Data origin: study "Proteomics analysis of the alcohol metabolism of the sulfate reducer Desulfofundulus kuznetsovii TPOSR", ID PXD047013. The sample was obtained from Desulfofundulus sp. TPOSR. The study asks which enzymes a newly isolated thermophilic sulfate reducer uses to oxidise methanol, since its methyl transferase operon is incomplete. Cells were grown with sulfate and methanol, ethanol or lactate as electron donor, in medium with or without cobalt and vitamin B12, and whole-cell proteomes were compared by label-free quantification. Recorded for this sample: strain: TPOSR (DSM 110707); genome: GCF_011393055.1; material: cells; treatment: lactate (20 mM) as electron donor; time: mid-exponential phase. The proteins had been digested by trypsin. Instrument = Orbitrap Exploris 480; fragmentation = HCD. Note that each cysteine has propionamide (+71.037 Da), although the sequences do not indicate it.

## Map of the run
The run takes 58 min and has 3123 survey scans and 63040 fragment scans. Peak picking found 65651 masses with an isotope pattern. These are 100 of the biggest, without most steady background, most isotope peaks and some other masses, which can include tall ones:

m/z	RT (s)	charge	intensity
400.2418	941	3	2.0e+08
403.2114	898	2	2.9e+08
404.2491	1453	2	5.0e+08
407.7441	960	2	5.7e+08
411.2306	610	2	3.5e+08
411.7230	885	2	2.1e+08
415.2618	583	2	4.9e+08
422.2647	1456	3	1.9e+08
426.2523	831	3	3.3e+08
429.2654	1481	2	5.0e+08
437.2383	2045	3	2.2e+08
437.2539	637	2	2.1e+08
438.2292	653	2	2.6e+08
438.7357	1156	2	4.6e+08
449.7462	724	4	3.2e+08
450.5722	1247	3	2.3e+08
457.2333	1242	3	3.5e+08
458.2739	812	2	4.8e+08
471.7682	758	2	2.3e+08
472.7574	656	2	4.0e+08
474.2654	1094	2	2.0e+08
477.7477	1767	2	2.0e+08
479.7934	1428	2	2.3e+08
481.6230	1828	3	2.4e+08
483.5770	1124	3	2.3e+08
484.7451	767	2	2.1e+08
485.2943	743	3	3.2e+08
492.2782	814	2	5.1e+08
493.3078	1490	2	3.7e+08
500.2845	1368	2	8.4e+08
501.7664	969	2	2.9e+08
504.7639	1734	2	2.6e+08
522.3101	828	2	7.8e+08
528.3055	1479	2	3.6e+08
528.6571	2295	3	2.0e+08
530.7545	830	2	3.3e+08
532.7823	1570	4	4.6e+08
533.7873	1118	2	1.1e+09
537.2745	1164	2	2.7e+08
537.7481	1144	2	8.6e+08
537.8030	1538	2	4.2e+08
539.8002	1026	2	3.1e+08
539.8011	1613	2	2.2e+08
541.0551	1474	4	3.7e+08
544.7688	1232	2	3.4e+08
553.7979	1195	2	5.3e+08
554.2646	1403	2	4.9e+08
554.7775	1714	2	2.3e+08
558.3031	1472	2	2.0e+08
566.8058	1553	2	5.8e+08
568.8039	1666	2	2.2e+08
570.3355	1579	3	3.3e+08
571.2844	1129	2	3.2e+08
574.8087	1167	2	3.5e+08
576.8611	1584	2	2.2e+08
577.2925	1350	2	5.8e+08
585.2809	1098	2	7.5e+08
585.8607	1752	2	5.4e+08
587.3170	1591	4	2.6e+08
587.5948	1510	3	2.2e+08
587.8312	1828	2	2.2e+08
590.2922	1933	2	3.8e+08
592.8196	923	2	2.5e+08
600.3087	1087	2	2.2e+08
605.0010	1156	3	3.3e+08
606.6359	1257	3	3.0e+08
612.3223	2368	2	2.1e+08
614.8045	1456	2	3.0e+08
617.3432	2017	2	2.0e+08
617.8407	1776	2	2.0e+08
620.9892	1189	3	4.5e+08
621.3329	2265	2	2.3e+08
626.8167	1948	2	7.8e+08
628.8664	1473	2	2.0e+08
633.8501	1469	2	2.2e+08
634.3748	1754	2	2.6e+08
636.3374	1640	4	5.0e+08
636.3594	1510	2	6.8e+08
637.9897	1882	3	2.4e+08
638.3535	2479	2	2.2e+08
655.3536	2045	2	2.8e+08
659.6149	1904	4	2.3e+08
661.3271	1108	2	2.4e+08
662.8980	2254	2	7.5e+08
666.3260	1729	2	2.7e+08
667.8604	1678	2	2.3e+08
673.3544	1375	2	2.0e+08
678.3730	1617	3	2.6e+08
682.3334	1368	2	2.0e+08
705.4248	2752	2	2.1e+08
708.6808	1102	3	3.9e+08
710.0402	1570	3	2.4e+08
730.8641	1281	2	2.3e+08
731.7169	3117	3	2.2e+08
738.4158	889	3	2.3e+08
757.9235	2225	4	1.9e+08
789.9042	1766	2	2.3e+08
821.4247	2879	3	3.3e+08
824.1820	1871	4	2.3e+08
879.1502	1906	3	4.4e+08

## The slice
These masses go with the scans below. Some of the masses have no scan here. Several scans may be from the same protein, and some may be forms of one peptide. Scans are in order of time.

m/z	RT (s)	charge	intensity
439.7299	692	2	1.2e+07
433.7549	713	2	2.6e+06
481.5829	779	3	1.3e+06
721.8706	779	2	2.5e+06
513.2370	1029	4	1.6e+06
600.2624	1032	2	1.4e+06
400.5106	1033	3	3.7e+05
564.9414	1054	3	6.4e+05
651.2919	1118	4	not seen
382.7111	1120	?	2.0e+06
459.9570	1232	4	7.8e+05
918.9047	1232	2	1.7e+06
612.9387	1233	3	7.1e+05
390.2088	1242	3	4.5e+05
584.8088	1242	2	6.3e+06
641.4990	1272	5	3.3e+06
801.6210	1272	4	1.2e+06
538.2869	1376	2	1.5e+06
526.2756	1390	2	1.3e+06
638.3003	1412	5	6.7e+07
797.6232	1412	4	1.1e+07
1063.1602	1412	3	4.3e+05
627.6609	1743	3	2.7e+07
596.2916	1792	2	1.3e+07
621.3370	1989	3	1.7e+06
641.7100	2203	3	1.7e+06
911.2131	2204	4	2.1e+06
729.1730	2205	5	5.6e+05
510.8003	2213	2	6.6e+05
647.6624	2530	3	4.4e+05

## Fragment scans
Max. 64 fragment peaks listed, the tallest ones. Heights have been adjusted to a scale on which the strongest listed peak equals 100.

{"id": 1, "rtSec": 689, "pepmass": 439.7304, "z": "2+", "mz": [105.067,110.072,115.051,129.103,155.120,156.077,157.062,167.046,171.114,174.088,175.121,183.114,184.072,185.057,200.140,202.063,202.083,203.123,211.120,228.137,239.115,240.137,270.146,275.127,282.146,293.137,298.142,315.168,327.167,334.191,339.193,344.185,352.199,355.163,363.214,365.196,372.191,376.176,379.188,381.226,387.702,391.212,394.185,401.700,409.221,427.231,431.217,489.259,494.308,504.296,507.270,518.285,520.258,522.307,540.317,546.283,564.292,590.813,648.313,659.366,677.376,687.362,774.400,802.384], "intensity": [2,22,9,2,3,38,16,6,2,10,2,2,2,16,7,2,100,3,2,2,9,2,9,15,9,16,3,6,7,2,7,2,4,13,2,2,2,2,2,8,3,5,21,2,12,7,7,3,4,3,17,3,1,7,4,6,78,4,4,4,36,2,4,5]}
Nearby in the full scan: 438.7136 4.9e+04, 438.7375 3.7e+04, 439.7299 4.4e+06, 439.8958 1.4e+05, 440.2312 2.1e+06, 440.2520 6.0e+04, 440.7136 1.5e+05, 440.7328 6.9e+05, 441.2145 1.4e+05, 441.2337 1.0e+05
Best candidate: SNLGLTHH - very strong, 99%
What each peak is: imm H = 110.072, y1 = 156.077, internal LG = 171.114, a2 = 174.088, b2-18 = 184.072, b2-17 = 185.057, internal NL-28 = 200.140, b2 = 202.083, internal TH-28 = 211.120, internal NL = 228.137, internal TH = 239.115, y2-18 = 275.127, y2 = 293.137, b3-17 = 298.142, b3 = 315.168, internal LTH-18 = 334.191, y6^2 = 339.193, internal LTH = 352.199, b4-17 = 355.163, b4 = 372.191, y3-18 = 376.176, y7-17^2 = 387.702, y3 = 394.185, internal GLTH = 409.221, prec-17^2 = 431.217, y4-18 = 489.259, y4 = 507.270, y5-18 = 546.283, y5 = 564.292, y6-18 = 659.366, y6 = 677.376, y7-17 = 774.400

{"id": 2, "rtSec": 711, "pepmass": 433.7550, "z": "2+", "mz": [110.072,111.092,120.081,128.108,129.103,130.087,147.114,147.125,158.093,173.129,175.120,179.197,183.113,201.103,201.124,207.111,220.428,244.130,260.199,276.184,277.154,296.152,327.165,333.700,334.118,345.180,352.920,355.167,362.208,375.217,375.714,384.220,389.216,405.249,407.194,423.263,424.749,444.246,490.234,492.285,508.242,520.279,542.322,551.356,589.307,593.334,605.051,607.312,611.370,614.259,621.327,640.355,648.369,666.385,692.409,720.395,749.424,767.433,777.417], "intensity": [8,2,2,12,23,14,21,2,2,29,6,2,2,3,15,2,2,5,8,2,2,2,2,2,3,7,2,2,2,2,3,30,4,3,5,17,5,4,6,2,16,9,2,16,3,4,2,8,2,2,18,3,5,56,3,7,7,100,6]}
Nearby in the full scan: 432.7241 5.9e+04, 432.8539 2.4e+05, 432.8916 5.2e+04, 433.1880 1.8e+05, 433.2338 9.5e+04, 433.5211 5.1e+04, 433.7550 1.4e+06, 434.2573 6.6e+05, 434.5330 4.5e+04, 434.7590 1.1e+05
Best candidate: VTDKYLK - very strong, 99%
What each peak is: y1-18 = 129.103, y1-17 = 130.087, y1 = 147.114, a2 = 173.129, b2-18 = 183.113, b2 = 201.124, internal DK = 244.130, y2 = 260.199, y4^2 = 276.184, internal YL = 277.154, y5^2 = 333.700, internal TDK = 345.180, y6-18^2 = 375.217, y6^2 = 384.220, y3-18 = 405.249, internal DKY = 407.194, y3 = 423.263, prec-18^2 = 424.749, b4 = 444.246, internal TDKY = 508.242, internal DKYL = 520.279, y4 = 551.356, b5-18 = 589.307, b5 = 607.312, y5-18 = 648.369, y5 = 666.385, b6 = 720.395, y6-18 = 749.424, y6 = 767.433

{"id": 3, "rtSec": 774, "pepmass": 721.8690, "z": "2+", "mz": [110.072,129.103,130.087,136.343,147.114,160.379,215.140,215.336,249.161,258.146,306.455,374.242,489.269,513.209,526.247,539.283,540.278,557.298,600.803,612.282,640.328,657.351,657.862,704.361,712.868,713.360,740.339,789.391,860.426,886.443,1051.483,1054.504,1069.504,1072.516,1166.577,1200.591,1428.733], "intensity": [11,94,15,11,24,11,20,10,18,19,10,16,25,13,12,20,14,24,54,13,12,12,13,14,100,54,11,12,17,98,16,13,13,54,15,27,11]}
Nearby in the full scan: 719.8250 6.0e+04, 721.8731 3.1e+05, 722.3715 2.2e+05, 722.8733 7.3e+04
Best candidate: ELKGEPHYDVQK - very strong, 99%
What each peak is: imm H = 110.072, y1-18 = 129.103, y1-17 = 130.087, y1 = 147.114, a2 = 215.140, y2-17 = 258.146, y3 = 374.242, y4 = 489.269, internal PHYD = 513.209, b9-18^2 = 526.247, b5-18 = 539.283, b5-17 = 540.278, b5 = 557.298, y10^2 = 600.803, internal PHYDV = 612.282, y11^2 = 657.351, prec-18^2 = 712.868, prec-17^2 = 713.360, internal PHYDVQ = 740.339, y6 = 789.391, y7 = 886.443, b9-18 = 1051.483, y9-18 = 1054.504, b9 = 1069.504, y9 = 1072.516, y10 = 1200.591

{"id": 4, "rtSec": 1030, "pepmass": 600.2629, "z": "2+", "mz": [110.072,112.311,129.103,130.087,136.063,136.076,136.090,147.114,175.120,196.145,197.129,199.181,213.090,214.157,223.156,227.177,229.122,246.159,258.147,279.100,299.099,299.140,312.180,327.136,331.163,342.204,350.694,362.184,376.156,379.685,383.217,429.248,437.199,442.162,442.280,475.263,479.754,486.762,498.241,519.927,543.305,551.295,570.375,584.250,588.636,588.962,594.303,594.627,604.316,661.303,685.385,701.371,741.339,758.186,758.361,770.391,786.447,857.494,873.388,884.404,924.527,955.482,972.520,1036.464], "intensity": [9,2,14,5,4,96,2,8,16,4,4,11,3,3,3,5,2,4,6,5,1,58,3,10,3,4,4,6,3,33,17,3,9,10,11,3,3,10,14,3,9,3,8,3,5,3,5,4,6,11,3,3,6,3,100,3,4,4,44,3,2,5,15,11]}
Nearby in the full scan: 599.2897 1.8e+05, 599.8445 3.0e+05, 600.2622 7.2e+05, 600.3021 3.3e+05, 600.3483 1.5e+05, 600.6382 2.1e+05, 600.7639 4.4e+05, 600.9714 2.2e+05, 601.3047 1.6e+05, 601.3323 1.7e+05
Best candidate: YYDPYDAHR - very strong, 99%
What each peak is: imm H = 110.072, imm Y = 136.076, y1 = 175.120, internal DP = 213.090, internal YD = 279.100, a2 = 299.140, y2 = 312.180, b2 = 327.136, y5^2 = 331.163, y6^2 = 379.685, y3 = 383.217, y7^2 = 437.199, b3 = 442.162, y4 = 498.241, internal PYDAH = 584.250, y5 = 661.303, y6-17 = 741.339, y6 = 758.361, y7 = 873.388, y8 = 1036.464

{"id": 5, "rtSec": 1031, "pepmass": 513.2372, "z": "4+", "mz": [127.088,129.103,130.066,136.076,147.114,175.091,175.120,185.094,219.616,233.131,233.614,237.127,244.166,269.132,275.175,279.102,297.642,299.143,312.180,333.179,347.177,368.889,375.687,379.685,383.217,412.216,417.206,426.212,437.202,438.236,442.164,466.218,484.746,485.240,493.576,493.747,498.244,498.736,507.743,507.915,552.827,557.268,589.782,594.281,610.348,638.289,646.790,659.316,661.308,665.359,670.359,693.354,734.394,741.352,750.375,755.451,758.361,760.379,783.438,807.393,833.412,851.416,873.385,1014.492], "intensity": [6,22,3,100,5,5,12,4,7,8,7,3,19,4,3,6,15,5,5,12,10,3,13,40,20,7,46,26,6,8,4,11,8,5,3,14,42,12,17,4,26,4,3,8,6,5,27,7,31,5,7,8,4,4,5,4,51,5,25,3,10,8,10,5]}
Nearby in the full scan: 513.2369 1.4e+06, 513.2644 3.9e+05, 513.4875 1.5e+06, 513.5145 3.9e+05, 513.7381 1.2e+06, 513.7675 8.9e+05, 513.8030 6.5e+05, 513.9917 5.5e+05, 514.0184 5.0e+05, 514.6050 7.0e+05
Against scan 4, the neutral mass is about 850.41 Da heavier. Shared peaks include that scan's y2, y3, y4, y5, y6, y6^2, y7 and y7^2.
Best candidate: GRDHAGVGTYYDPYDAHR - very strong, 99%
What each peak is: imm Y = 136.076, y1 = 175.120, b4^2 = 233.614, b5^2 = 269.132, internal YD = 279.102, b6^2 = 297.642, y2 = 312.180, b7^2 = 347.177, b8^2 = 375.687, y6^2 = 379.685, y3 = 383.217, b9-18^2 = 417.206, b9^2 = 426.212, y7^2 = 437.202, internal YYD = 442.164, b4 = 466.218, y4 = 498.244, b10-18^2 = 498.736, b10^2 = 507.743, b6 = 594.281, b12^2 = 646.790, y5 = 661.308, b7 = 693.354, b8 = 750.375, y6 = 758.361, b9-18 = 833.412, b9 = 851.416, y7 = 873.385, b10 = 1014.492

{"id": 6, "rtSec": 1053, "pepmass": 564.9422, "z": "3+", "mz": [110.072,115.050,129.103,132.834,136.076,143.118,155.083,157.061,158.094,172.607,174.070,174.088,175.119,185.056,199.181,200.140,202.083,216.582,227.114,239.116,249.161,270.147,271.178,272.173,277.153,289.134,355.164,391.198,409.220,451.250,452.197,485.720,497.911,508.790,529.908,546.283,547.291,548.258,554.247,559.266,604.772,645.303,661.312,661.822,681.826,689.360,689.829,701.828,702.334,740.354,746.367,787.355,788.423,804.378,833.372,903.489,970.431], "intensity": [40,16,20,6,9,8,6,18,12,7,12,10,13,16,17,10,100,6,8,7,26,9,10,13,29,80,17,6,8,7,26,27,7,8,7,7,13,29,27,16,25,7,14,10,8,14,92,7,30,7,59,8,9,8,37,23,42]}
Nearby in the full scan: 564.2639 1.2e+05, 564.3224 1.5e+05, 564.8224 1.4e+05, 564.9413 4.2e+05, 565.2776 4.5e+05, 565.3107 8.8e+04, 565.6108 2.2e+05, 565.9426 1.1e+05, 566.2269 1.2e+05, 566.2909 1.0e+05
Compared with scan 1, this peptide measures about 814.36 Da heavier. Shared peaks include scan 1's b2. Moved by the same mass, divided by the ion's charge: scan 1's y1 to 970.431 (y8 here), y6^2 to 746.367 (y13^2 here).
Best candidate: SNLGLTHHMFGRDHA - very strong, 99%
What each peak is: imm H = 110.072, a2 = 174.088, b2-17 = 185.056, b2 = 202.083, y2 = 227.114, internal TH = 239.116, b4-17 = 355.164, internal GLTH = 409.220, y8^2 = 485.720, y13^3 = 497.911, y9^2 = 554.247, prec-17^3 = 559.266, y10^2 = 604.772, y11^2 = 661.312, y12^2 = 689.829, y6 = 702.334, y13^2 = 746.367, y7 = 833.372, y8 = 970.431

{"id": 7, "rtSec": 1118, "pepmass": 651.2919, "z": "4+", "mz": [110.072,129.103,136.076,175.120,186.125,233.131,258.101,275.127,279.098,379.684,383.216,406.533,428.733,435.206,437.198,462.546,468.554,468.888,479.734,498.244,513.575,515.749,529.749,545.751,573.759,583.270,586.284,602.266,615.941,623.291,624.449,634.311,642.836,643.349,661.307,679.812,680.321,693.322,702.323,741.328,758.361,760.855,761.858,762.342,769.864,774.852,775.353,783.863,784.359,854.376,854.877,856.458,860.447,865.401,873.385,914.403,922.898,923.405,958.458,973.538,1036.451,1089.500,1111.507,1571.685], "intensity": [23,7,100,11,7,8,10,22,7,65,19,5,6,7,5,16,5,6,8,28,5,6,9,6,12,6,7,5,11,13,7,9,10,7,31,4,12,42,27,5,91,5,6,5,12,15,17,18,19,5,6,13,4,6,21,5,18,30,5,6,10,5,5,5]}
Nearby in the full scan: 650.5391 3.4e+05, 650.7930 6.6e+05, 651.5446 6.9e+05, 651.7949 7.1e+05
Compared with scan 5, the neutral mass is about 552.22 Da heavier. Recurring here: that scan's y1, y3, y4, y5, y6, y6^2, y7 and y7^2. Shifted by that mass, divided by the ion's charge: that scan's b6^2 to 573.759 (b10^2 here), b7^2 to 623.291 (b11^2 here), b9^2 to 702.323 (b13^2 here), b10^2 to 783.863 (b14^2 here), b12^2 to 922.898 (b16^2 here).
Best candidate: HHMFGRDHAGVGTYYDPYDAHR - very strong, 99%
What each peak is: imm H = 110.072, imm Y = 136.076, y1 = 175.120, b2 = 275.127, internal YD = 279.098, y6^2 = 379.684, y3 = 383.216, y7^2 = 437.198, b13^3 = 468.554, b13^3 13C = 468.888, y4 = 498.244, b10^2 = 573.759, b11^2 = 623.291, y5 = 661.307, b13-18^2 = 693.322, b13^2 = 702.323, y6-17 = 741.328, y6 = 758.361, b14-18^2 = 774.852, b14-17^2 = 775.353, b14^2 = 783.863, y14-17^2 = 784.359, b15^2 = 865.401, y7 = 873.385, b16-17^2 = 914.403, b16^2 = 922.898, b16^2 13C = 923.405, y8 = 1036.451, b9 = 1089.500

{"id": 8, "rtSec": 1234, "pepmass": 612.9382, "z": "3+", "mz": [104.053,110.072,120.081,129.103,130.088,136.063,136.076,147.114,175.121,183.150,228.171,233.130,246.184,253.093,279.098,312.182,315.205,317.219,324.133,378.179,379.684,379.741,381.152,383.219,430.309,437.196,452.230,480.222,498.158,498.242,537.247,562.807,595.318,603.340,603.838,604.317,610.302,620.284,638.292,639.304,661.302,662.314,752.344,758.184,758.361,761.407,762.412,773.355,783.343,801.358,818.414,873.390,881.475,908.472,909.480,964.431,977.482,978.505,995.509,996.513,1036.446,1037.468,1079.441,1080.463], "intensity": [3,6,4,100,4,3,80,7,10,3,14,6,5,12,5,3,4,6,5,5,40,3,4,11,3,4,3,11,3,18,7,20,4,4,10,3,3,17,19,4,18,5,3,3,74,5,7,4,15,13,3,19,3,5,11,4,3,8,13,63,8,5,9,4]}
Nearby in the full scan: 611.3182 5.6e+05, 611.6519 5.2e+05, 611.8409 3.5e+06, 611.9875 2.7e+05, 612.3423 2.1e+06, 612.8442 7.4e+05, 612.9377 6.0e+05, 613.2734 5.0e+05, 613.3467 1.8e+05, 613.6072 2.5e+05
Against scan 5, the neutral mass is about 213.13 Da lighter. Shared peaks include scan 5's y2, y3, y4, y5, y6, y6^2, y7 and y7^2. Moved by the same mass: that scan's b4 to 253.093 (b2 here), b6 to 381.152 (b4 here), b7 to 480.222 (b5 here), b8 to 537.247 (b6 here), b9 to 638.292 (b7 here).
Best candidate: DHAGVGTYYDPYDAHR - very strong, 99%
What each peak is: imm H = 110.072, imm Y = 136.076, y1 = 175.121, b2 = 253.093, internal YD = 279.098, y2 = 312.182, b3 = 324.133, y6^2 = 379.684, b4 = 381.152, y3 = 383.219, y7^2 = 437.196, a5 = 452.230, b5 = 480.222, y4 = 498.242, b6 = 537.247, b7-18 = 620.284, b7 = 638.292, y5 = 661.302, y6 = 758.361, a8 = 773.355, b8-18 = 783.343, b8 = 801.358, y7 = 873.390, b9 = 964.431, y8 = 1036.446, b10 = 1079.441

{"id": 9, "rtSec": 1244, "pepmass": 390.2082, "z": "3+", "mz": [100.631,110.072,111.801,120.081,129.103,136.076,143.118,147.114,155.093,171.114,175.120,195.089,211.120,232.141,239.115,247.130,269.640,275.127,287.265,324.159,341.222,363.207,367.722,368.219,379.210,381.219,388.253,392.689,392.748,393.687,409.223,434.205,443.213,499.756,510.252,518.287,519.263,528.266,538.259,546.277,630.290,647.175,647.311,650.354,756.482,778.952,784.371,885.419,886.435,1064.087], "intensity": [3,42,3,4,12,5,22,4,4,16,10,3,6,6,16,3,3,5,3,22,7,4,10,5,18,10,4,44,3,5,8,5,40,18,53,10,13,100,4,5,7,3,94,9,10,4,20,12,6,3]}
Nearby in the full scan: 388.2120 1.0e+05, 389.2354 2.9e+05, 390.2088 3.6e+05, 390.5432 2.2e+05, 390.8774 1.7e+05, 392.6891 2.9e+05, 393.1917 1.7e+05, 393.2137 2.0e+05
Best candidate: LGLTHHMFGR - very strong, 99%
What each peak is: imm H = 110.072, imm F = 120.081, a2 = 143.118, b2 = 171.114, y1 = 175.120, internal TH-28 = 211.120, y2 = 232.141, internal TH = 239.115, internal HH-28 = 247.130, internal HH = 275.127, y5^2 = 324.159, y3 = 379.210, y6^2 = 392.689, internal GLTH = 409.223, y7-18^2 = 434.205, y7^2 = 443.213, y8^2 = 499.756, y4 = 510.252, y9-18^2 = 519.263, y9^2 = 528.266, y5-17 = 630.290, y5 = 647.311, y6 = 784.371, y7 = 885.419

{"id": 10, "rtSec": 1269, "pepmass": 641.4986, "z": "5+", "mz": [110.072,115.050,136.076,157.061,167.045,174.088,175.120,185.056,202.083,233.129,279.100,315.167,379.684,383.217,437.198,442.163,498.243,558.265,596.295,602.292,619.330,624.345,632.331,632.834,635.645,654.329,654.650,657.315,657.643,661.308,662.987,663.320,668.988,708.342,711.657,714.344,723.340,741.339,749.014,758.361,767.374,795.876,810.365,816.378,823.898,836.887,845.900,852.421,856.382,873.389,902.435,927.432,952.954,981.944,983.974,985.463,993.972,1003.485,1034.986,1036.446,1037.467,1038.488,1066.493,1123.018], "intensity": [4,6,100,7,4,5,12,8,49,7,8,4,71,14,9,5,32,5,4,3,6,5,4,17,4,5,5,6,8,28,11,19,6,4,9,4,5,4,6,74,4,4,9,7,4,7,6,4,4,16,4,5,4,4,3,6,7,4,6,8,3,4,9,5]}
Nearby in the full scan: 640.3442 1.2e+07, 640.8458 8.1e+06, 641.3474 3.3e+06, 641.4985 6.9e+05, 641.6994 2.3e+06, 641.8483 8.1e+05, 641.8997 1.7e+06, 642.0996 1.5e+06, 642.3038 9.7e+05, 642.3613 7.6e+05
Against scan 7, the neutral mass is about 601.32 Da heavier. Shared peaks include that scan's y3, y4, y5, y6, y6^2, y7, y7^2 and y8. Moved by the same mass, divided by the ion's charge: that scan's b13^3 to 668.988 (b19^3 here).
Best candidate: SNLGLTHHM[Oxidation]FGRDHAGVGTYYDPYDAHR - strong, 90%
What each peak is: imm H = 110.072, imm Y = 136.076, a2 = 174.088, y1 = 175.120, b2-17 = 185.056, b2 = 202.083, internal YD = 279.100, b3 = 315.167, y6^2 = 379.684, y3 = 383.217, y7^2 = 437.198, internal YYD = 442.163, y4 = 498.243, y5 = 661.308, b19^3 = 668.988, b20^3 = 723.340, y6-17 = 741.339, y6 = 758.361, b15-18^2 = 836.887, b15^2 = 845.900, y7 = 873.389, b19-18^2 = 993.972, y8 = 1036.446

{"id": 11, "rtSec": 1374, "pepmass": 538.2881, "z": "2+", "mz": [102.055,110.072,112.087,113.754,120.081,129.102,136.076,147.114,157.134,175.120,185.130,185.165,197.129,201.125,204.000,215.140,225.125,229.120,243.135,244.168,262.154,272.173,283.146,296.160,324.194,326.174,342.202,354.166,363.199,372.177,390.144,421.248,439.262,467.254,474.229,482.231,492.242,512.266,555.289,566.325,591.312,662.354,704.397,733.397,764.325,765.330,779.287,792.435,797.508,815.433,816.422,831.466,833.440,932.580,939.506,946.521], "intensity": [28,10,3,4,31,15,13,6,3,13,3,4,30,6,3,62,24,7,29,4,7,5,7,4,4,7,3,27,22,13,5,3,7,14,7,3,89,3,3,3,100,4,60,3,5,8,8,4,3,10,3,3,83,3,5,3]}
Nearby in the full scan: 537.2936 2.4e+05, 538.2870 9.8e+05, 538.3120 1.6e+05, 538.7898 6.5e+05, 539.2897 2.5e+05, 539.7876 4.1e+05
Best candidate: ELELVETSR - very strong, 99%
What each peak is: a1 = 102.055, imm R-17 = 112.087, y1 = 175.120, internal VE-28 = 201.125, a2 = 215.140, b2-18 = 225.125, internal VE = 229.120, b2 = 243.135, y2 = 262.154, y5^2 = 296.160, internal ELV-18 = 324.194, internal ELV = 342.202, b3-18 = 354.166, y3 = 363.199, b3 = 372.177, b4-18 = 467.254, y4-18 = 474.229, y4 = 492.242, b5-18 = 566.325, y5 = 591.312, y6 = 704.397, y7-18 = 815.433, y7-17 = 816.422, y7 = 833.440, y8 = 946.521

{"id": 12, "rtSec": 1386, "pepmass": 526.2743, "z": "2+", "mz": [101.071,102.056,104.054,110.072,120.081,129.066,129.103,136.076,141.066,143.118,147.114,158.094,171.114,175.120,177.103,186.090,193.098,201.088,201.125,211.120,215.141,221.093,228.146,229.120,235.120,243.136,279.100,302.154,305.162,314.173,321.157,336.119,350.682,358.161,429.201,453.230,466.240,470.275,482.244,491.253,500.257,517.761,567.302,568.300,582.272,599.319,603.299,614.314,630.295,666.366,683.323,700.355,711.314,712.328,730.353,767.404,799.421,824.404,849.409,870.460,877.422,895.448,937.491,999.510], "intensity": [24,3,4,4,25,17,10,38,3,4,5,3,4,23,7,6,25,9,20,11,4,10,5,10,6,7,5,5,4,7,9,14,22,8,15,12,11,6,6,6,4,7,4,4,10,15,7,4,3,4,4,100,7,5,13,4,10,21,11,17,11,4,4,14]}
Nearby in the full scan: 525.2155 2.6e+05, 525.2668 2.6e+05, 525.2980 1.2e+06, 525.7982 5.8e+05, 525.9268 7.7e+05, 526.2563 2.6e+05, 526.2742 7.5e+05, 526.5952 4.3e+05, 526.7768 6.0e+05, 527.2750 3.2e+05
Best candidate: ARLEEMFR - very strong, 99%
What each peak is: imm E = 102.056, imm M = 104.054, imm F = 120.081, y1-17 = 158.094, y1 = 175.120, b2-17 = 211.120, b2 = 228.146, y2-17 = 305.162, y3 = 453.230, b4 = 470.275, y7-17^2 = 482.244, prec-17^2 = 517.761, y4 = 582.272, b5 = 599.319, y5 = 711.314, b6 = 730.353, y6 = 824.404, b7 = 877.422

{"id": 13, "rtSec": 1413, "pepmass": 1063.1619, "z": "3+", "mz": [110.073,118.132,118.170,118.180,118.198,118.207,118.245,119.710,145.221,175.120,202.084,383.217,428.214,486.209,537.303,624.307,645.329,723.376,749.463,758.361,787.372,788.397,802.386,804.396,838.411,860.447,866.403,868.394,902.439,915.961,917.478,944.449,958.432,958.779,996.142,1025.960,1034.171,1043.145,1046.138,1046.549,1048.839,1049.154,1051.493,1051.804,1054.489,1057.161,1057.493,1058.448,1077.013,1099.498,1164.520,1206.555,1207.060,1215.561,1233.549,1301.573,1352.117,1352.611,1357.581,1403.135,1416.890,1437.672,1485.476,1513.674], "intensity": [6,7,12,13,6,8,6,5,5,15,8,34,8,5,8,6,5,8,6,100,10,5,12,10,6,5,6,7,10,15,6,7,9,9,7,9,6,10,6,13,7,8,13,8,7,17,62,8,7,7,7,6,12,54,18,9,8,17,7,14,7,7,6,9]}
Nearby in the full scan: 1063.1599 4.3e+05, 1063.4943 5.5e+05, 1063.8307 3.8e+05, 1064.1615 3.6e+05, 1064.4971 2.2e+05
Compared with scan 10, this peptide measures about 15.99 Da lighter. Recurring here: that scan's b2, y1, y3 and y6.
Best candidate: SNLGLTHHMFGRDHAGVGTYYDPYDAHR - strong, 90%
What each peak is: imm H = 110.073, y1 = 175.120, b2 = 202.084, y3 = 383.217, b7 = 723.376, y6 = 758.361, b14^2 = 802.386, b8 = 860.447, b16^2 = 866.403, b17^2 = 915.961, b18^2 = 944.449, y26^3 = 996.142, prec-18^3 = 1057.161, prec-17^3 = 1057.493, y20^2 = 1164.520, b22-18^2 = 1206.555, b22-17^2 = 1207.060, b22^2 = 1215.561, y22^2 = 1301.573, y23^2 = 1352.117, y23^2 13C = 1352.611, y11 = 1357.581, b25^2 = 1403.135, y13 = 1513.674

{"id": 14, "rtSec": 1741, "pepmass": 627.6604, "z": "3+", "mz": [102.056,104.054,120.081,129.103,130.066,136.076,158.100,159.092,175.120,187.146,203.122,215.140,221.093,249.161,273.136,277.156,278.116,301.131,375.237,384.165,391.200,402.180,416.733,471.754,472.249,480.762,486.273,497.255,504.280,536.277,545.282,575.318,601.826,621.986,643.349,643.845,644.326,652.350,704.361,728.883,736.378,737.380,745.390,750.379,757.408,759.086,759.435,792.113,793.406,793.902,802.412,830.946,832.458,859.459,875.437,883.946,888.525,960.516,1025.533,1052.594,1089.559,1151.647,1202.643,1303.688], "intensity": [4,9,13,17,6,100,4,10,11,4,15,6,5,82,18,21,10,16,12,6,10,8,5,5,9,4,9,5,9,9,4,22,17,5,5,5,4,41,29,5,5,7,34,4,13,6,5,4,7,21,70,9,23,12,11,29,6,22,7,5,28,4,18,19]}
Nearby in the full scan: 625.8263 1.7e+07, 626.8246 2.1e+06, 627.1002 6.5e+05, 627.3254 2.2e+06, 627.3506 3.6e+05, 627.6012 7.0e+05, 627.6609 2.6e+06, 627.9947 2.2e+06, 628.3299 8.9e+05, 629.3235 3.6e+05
Best candidate: YGFGSAFVTDKYLKER - strong, 90%
What each peak is: imm E = 102.056, imm F = 120.081, imm Y = 136.076, y1 = 175.120, b2 = 221.093, prec-17^3 = 621.986, y13^2 = 757.408, y14^2 = 830.946, y15^2 = 859.459, y9 = 1151.647

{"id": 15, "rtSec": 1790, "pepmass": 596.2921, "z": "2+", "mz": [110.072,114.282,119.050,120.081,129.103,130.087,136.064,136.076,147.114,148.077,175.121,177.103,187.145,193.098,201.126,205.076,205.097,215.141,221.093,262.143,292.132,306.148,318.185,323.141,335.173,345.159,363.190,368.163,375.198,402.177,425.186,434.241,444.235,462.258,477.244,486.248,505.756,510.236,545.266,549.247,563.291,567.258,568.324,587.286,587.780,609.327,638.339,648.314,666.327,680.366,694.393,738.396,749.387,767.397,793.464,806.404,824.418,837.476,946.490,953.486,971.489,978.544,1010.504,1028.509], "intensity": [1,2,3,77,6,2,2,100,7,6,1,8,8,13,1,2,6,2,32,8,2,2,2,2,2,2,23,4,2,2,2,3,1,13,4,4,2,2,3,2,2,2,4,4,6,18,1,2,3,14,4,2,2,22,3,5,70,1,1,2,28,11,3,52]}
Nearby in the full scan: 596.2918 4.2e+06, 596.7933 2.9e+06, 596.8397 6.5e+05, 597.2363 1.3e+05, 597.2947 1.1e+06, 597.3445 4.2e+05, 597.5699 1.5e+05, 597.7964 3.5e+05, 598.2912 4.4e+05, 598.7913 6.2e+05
Relative to scan 14, the neutral mass is about 689.39 Da lighter. Shared peaks include scan 14's b2. Moved by the same mass, divided by the ion's charge: that scan's y9 to 462.258 (y4 here), y14^2 to 486.248 (y9^2 here).
Best candidate: YGFGSAFVTDK - very strong, 99%
What each peak is: imm F = 120.081, y1-18 = 129.103, y1-17 = 130.087, imm Y = 136.076, y1 = 147.114, internal GF-28 = 177.103, a2 = 193.098, internal VT = 201.126, internal GF = 205.097, b2 = 221.093, y2 = 262.143, internal FGS = 292.132, internal SAF = 306.148, internal AFV = 318.185, y3 = 363.190, b3 = 368.163, y7-18^2 = 375.198, b4 = 425.186, y4 = 462.258, y9-18^2 = 477.244, y9^2 = 486.248, y10-18^2 = 505.756, prec-18^2 = 587.286, prec-17^2 = 587.780, y5 = 609.327, y6 = 680.366, y7-18 = 749.387, y7 = 767.397, y8-18 = 806.404, y8 = 824.418, y9-18 = 953.486, y9 = 971.489, y10-18 = 1010.504, y10 = 1028.509

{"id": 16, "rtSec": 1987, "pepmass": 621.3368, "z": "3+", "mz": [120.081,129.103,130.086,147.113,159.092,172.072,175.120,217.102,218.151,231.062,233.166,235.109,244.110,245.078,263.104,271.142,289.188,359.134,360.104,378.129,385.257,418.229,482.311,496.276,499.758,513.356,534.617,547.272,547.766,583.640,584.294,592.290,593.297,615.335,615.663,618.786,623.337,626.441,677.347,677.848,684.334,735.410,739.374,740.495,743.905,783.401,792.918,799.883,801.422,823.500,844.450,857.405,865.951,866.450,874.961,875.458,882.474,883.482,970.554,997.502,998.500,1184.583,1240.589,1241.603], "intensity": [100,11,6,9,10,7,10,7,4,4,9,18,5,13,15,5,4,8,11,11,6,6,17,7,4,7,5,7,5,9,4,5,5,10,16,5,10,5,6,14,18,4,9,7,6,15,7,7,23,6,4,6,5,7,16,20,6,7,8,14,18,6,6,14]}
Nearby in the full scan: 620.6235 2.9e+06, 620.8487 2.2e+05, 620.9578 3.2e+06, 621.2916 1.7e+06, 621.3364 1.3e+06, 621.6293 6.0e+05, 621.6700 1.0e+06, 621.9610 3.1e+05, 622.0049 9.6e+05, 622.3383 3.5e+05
Best candidate: IFDQIPEGALNIKPIR with a calcium ion in place of two protons (+37.947 Da); the site is not settled - strong, 90%
What each peak is: imm F = 120.081, y1 = 175.120, a2 = 233.166, y3 = 385.257, y13^3 = 496.276, y4 = 513.356, y14^3 = 534.617, y15^3 = 583.640, prec-18^3 = 615.335, prec-17^3 = 615.663, y11^2 = 623.337, y5 = 626.441, b13^2 = 739.374, y13^2 = 743.905, y14-17^2 = 792.918, y14^2 = 801.422, b15^2 = 844.450, y15-18^2 = 865.951, y15-17^2 = 866.450, y15^2 = 874.961, y15^2 13C = 875.458

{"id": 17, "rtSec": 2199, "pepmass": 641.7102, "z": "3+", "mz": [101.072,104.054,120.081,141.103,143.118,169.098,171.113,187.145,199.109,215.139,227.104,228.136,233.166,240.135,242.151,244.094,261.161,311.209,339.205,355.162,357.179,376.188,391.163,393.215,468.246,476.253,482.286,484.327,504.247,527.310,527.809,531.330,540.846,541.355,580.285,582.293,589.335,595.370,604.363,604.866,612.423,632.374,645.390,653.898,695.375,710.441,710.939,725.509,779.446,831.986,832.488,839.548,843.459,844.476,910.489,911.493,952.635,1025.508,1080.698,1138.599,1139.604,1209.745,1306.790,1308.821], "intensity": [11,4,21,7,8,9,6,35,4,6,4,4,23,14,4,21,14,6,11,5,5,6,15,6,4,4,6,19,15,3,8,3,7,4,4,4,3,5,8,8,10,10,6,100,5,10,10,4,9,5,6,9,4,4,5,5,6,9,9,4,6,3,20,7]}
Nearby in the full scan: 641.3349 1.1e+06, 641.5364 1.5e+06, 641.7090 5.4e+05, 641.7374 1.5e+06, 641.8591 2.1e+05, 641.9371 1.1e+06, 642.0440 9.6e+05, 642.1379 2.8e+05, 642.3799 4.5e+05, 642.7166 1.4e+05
Best candidate: IFDQIPEGALNIKPIRV - very strong, 99%
What each peak is: imm Q = 101.072, imm F = 120.081, internal PE-28 = 199.109, internal PE = 227.104, internal LN = 228.136, a2 = 233.166, internal QI = 242.151, internal DQ = 244.094, b2 = 261.161, internal QIP = 339.205, internal PEGA = 355.162, internal DQI = 357.179, b3 = 376.188, internal FDQ = 391.163, internal QIPE = 468.246, a4 = 476.253, y4 = 484.327, b4 = 504.247, y10^2 = 540.846, internal PEGALN = 582.293, y5 = 612.423, y12-17^2 = 645.390, y12^2 = 653.898, y13^2 = 710.441, y13^2 13C = 710.939, y6 = 725.509, y15^2 = 831.986, y15^2 13C = 832.488, y7 = 839.548, y8 = 952.635, y10 = 1080.698, y11 = 1209.745, y12 = 1306.790

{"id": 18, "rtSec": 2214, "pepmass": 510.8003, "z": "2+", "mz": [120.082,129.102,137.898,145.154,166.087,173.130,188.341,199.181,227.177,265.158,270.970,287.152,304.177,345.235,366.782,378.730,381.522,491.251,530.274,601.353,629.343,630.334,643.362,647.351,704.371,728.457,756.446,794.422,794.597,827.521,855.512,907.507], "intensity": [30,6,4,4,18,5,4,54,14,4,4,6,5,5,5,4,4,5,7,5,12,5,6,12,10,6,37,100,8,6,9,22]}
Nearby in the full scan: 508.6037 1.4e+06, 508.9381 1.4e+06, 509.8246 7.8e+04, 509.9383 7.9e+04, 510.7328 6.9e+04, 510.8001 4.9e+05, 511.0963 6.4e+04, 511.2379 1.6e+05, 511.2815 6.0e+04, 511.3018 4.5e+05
Best candidate: LIFRPEVF - very strong, 99%
What each peak is: imm F = 120.082, y1 = 166.087, a2 = 199.181, b2 = 227.177, y2 = 265.158, internal FR = 304.177, b6^2 = 378.730, y4 = 491.251, internal FRPE = 530.274, y5-18 = 629.343, y5-17 = 630.334, y5 = 647.351, b6 = 756.446, y6 = 794.422, a7 = 827.521, b7 = 855.512, y7 = 907.507

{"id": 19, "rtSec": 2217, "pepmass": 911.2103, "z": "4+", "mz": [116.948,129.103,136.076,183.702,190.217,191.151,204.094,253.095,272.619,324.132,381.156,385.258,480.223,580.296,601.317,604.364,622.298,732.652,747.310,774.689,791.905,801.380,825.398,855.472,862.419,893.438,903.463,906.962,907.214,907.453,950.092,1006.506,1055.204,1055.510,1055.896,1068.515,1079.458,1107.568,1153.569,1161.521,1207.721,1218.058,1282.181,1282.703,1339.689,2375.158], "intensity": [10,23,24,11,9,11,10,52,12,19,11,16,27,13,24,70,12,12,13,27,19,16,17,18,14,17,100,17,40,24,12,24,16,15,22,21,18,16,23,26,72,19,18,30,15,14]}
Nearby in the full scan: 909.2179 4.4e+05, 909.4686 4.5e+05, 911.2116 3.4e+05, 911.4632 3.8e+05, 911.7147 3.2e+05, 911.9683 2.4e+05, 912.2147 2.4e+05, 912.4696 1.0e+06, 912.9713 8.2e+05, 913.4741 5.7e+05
Compared with scan 8, the neutral mass is about 1805.02 Da heavier. Recurring here: scan 8's b2, b3, b4, b5 and b10.
Best candidate: DHAGVGTYYDPYDAHRIFDQIPEGALNIKPIR - strong, 90%
What each peak is: imm Y = 136.076, b2 = 253.095, b3 = 324.132, b4 = 381.156, y3 = 385.258, b5 = 480.223, y11^2 = 604.364, b20^3 = 774.689, prec-17^4 = 906.962, prec-17^4 13C = 907.214, b10 = 1079.458, b20^2 = 1161.521, y11 = 1207.721, b21^2 = 1218.058

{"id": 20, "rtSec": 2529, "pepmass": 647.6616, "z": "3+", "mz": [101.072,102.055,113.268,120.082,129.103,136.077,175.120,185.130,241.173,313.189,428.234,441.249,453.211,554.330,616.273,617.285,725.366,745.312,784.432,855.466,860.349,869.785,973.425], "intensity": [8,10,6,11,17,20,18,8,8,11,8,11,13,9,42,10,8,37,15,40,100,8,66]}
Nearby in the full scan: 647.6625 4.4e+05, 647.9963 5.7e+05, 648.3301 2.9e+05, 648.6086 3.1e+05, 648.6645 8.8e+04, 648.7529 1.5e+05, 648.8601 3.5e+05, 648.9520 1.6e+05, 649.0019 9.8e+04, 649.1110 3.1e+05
Best candidate: IAQQITEAILDEYYDR - very strong, 99%
What each peak is: imm Q = 101.072, imm E = 102.055, imm Y = 136.077, y1 = 175.120, b2 = 185.130, b3 = 313.189, b4 = 441.249, y3 = 453.211, b5 = 554.330, y4 = 616.273, y5 = 745.312, b7 = 784.432, b8 = 855.466, y6 = 860.349, y7 = 973.425

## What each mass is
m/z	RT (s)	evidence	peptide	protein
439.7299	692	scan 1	SNLGLTHH	sulfate adenylyltransferase (A0A1M6L4S9)
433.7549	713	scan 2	VTDKYLK	sulfate adenylyltransferase (A0A1M6L4S9)
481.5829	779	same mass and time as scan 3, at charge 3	ELKGEPHYDVQK	Uncharacterized protein (A0A1M6FAE5)
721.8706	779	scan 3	ELKGEPHYDVQK	Uncharacterized protein (A0A1M6FAE5)
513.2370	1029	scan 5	GRDHAGVGTYYDPYDAHR	sulfate adenylyltransferase (A0A1M6L4S9)
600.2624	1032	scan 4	YYDPYDAHR	sulfate adenylyltransferase (A0A1M6L4S9)
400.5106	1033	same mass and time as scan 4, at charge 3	YYDPYDAHR	sulfate adenylyltransferase (A0A1M6L4S9)
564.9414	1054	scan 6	SNLGLTHHMFGRDHA	sulfate adenylyltransferase (A0A1M6L4S9)
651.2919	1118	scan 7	HHMFGRDHAGVGTYYDPYDAHR	sulfate adenylyltransferase (A0A1M6L4S9)
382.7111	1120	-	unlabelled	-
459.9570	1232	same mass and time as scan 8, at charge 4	DHAGVGTYYDPYDAHR	sulfate adenylyltransferase (A0A1M6L4S9)
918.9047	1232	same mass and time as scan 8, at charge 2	DHAGVGTYYDPYDAHR	sulfate adenylyltransferase (A0A1M6L4S9)
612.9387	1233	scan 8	DHAGVGTYYDPYDAHR	sulfate adenylyltransferase (A0A1M6L4S9)
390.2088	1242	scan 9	LGLTHHMFGR	sulfate adenylyltransferase (A0A1M6L4S9)
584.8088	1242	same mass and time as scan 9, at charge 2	LGLTHHMFGR	sulfate adenylyltransferase (A0A1M6L4S9)
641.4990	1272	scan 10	SNLGLTHHM[Oxidation]FGRDHAGVGTYYDPYDAHR	sulfate adenylyltransferase (A0A1M6L4S9)
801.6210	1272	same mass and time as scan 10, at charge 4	SNLGLTHHM[Oxidation]FGRDHAGVGTYYDPYDAHR	sulfate adenylyltransferase (A0A1M6L4S9)
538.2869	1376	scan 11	ELELVETSR	Uncharacterized protein (A0A1M6FAE5)
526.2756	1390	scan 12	ARLEEMFR	Uncharacterized protein (A0A1M6FAE5)
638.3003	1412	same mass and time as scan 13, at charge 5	SNLGLTHHMFGRDHAGVGTYYDPYDAHR	sulfate adenylyltransferase (A0A1M6L4S9)
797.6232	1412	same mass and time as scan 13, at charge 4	SNLGLTHHMFGRDHAGVGTYYDPYDAHR	sulfate adenylyltransferase (A0A1M6L4S9)
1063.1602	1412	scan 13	SNLGLTHHMFGRDHAGVGTYYDPYDAHR	sulfate adenylyltransferase (A0A1M6L4S9)
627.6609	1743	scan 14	YGFGSAFVTDKYLKER	sulfate adenylyltransferase (A0A1M6L4S9)
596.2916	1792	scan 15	YGFGSAFVTDK	sulfate adenylyltransferase (A0A1M6L4S9)
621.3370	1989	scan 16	IFDQIPEGALNIKPIR + a calcium ion in place of two protons (+37.947 Da) (site open)	sulfate adenylyltransferase (A0A1M6L4S9)
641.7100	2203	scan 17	IFDQIPEGALNIKPIRV	sulfate adenylyltransferase (A0A1M6L4S9)
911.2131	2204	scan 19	DHAGVGTYYDPYDAHRIFDQIPEGALNIKPIR	sulfate adenylyltransferase (A0A1M6L4S9)
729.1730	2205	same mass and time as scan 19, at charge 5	DHAGVGTYYDPYDAHRIFDQIPEGALNIKPIR	sulfate adenylyltransferase (A0A1M6L4S9)
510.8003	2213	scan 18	LIFRPEVF	sulfate adenylyltransferase (A0A1M6L4S9)
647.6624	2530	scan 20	IAQQITEAILDEYYDR	Uncharacterized protein (A0A1M6FAE5)

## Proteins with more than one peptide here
- Scans 1, 2, 4, 5, 6, 7, 8, 9, 10, 13, 14, 15, 16, 17, 18 and 19: 15 peptides of sulfate adenylyltransferase (SAMN02745219_03055, A0A1M6L4S9, Desulfofundulus thermosubterraneus). These scans cover residues 288-332, 377-384 and 394-409 of its 420 residues.
- Scans 3, 11, 12 and 20: 4 peptides of Uncharacterized protein (SAMN02745219_01418, A0A1M6FAE5, Desulfofundulus thermosubterraneus). These scans cover residues 270-285 and 310-338 of its 499 residues.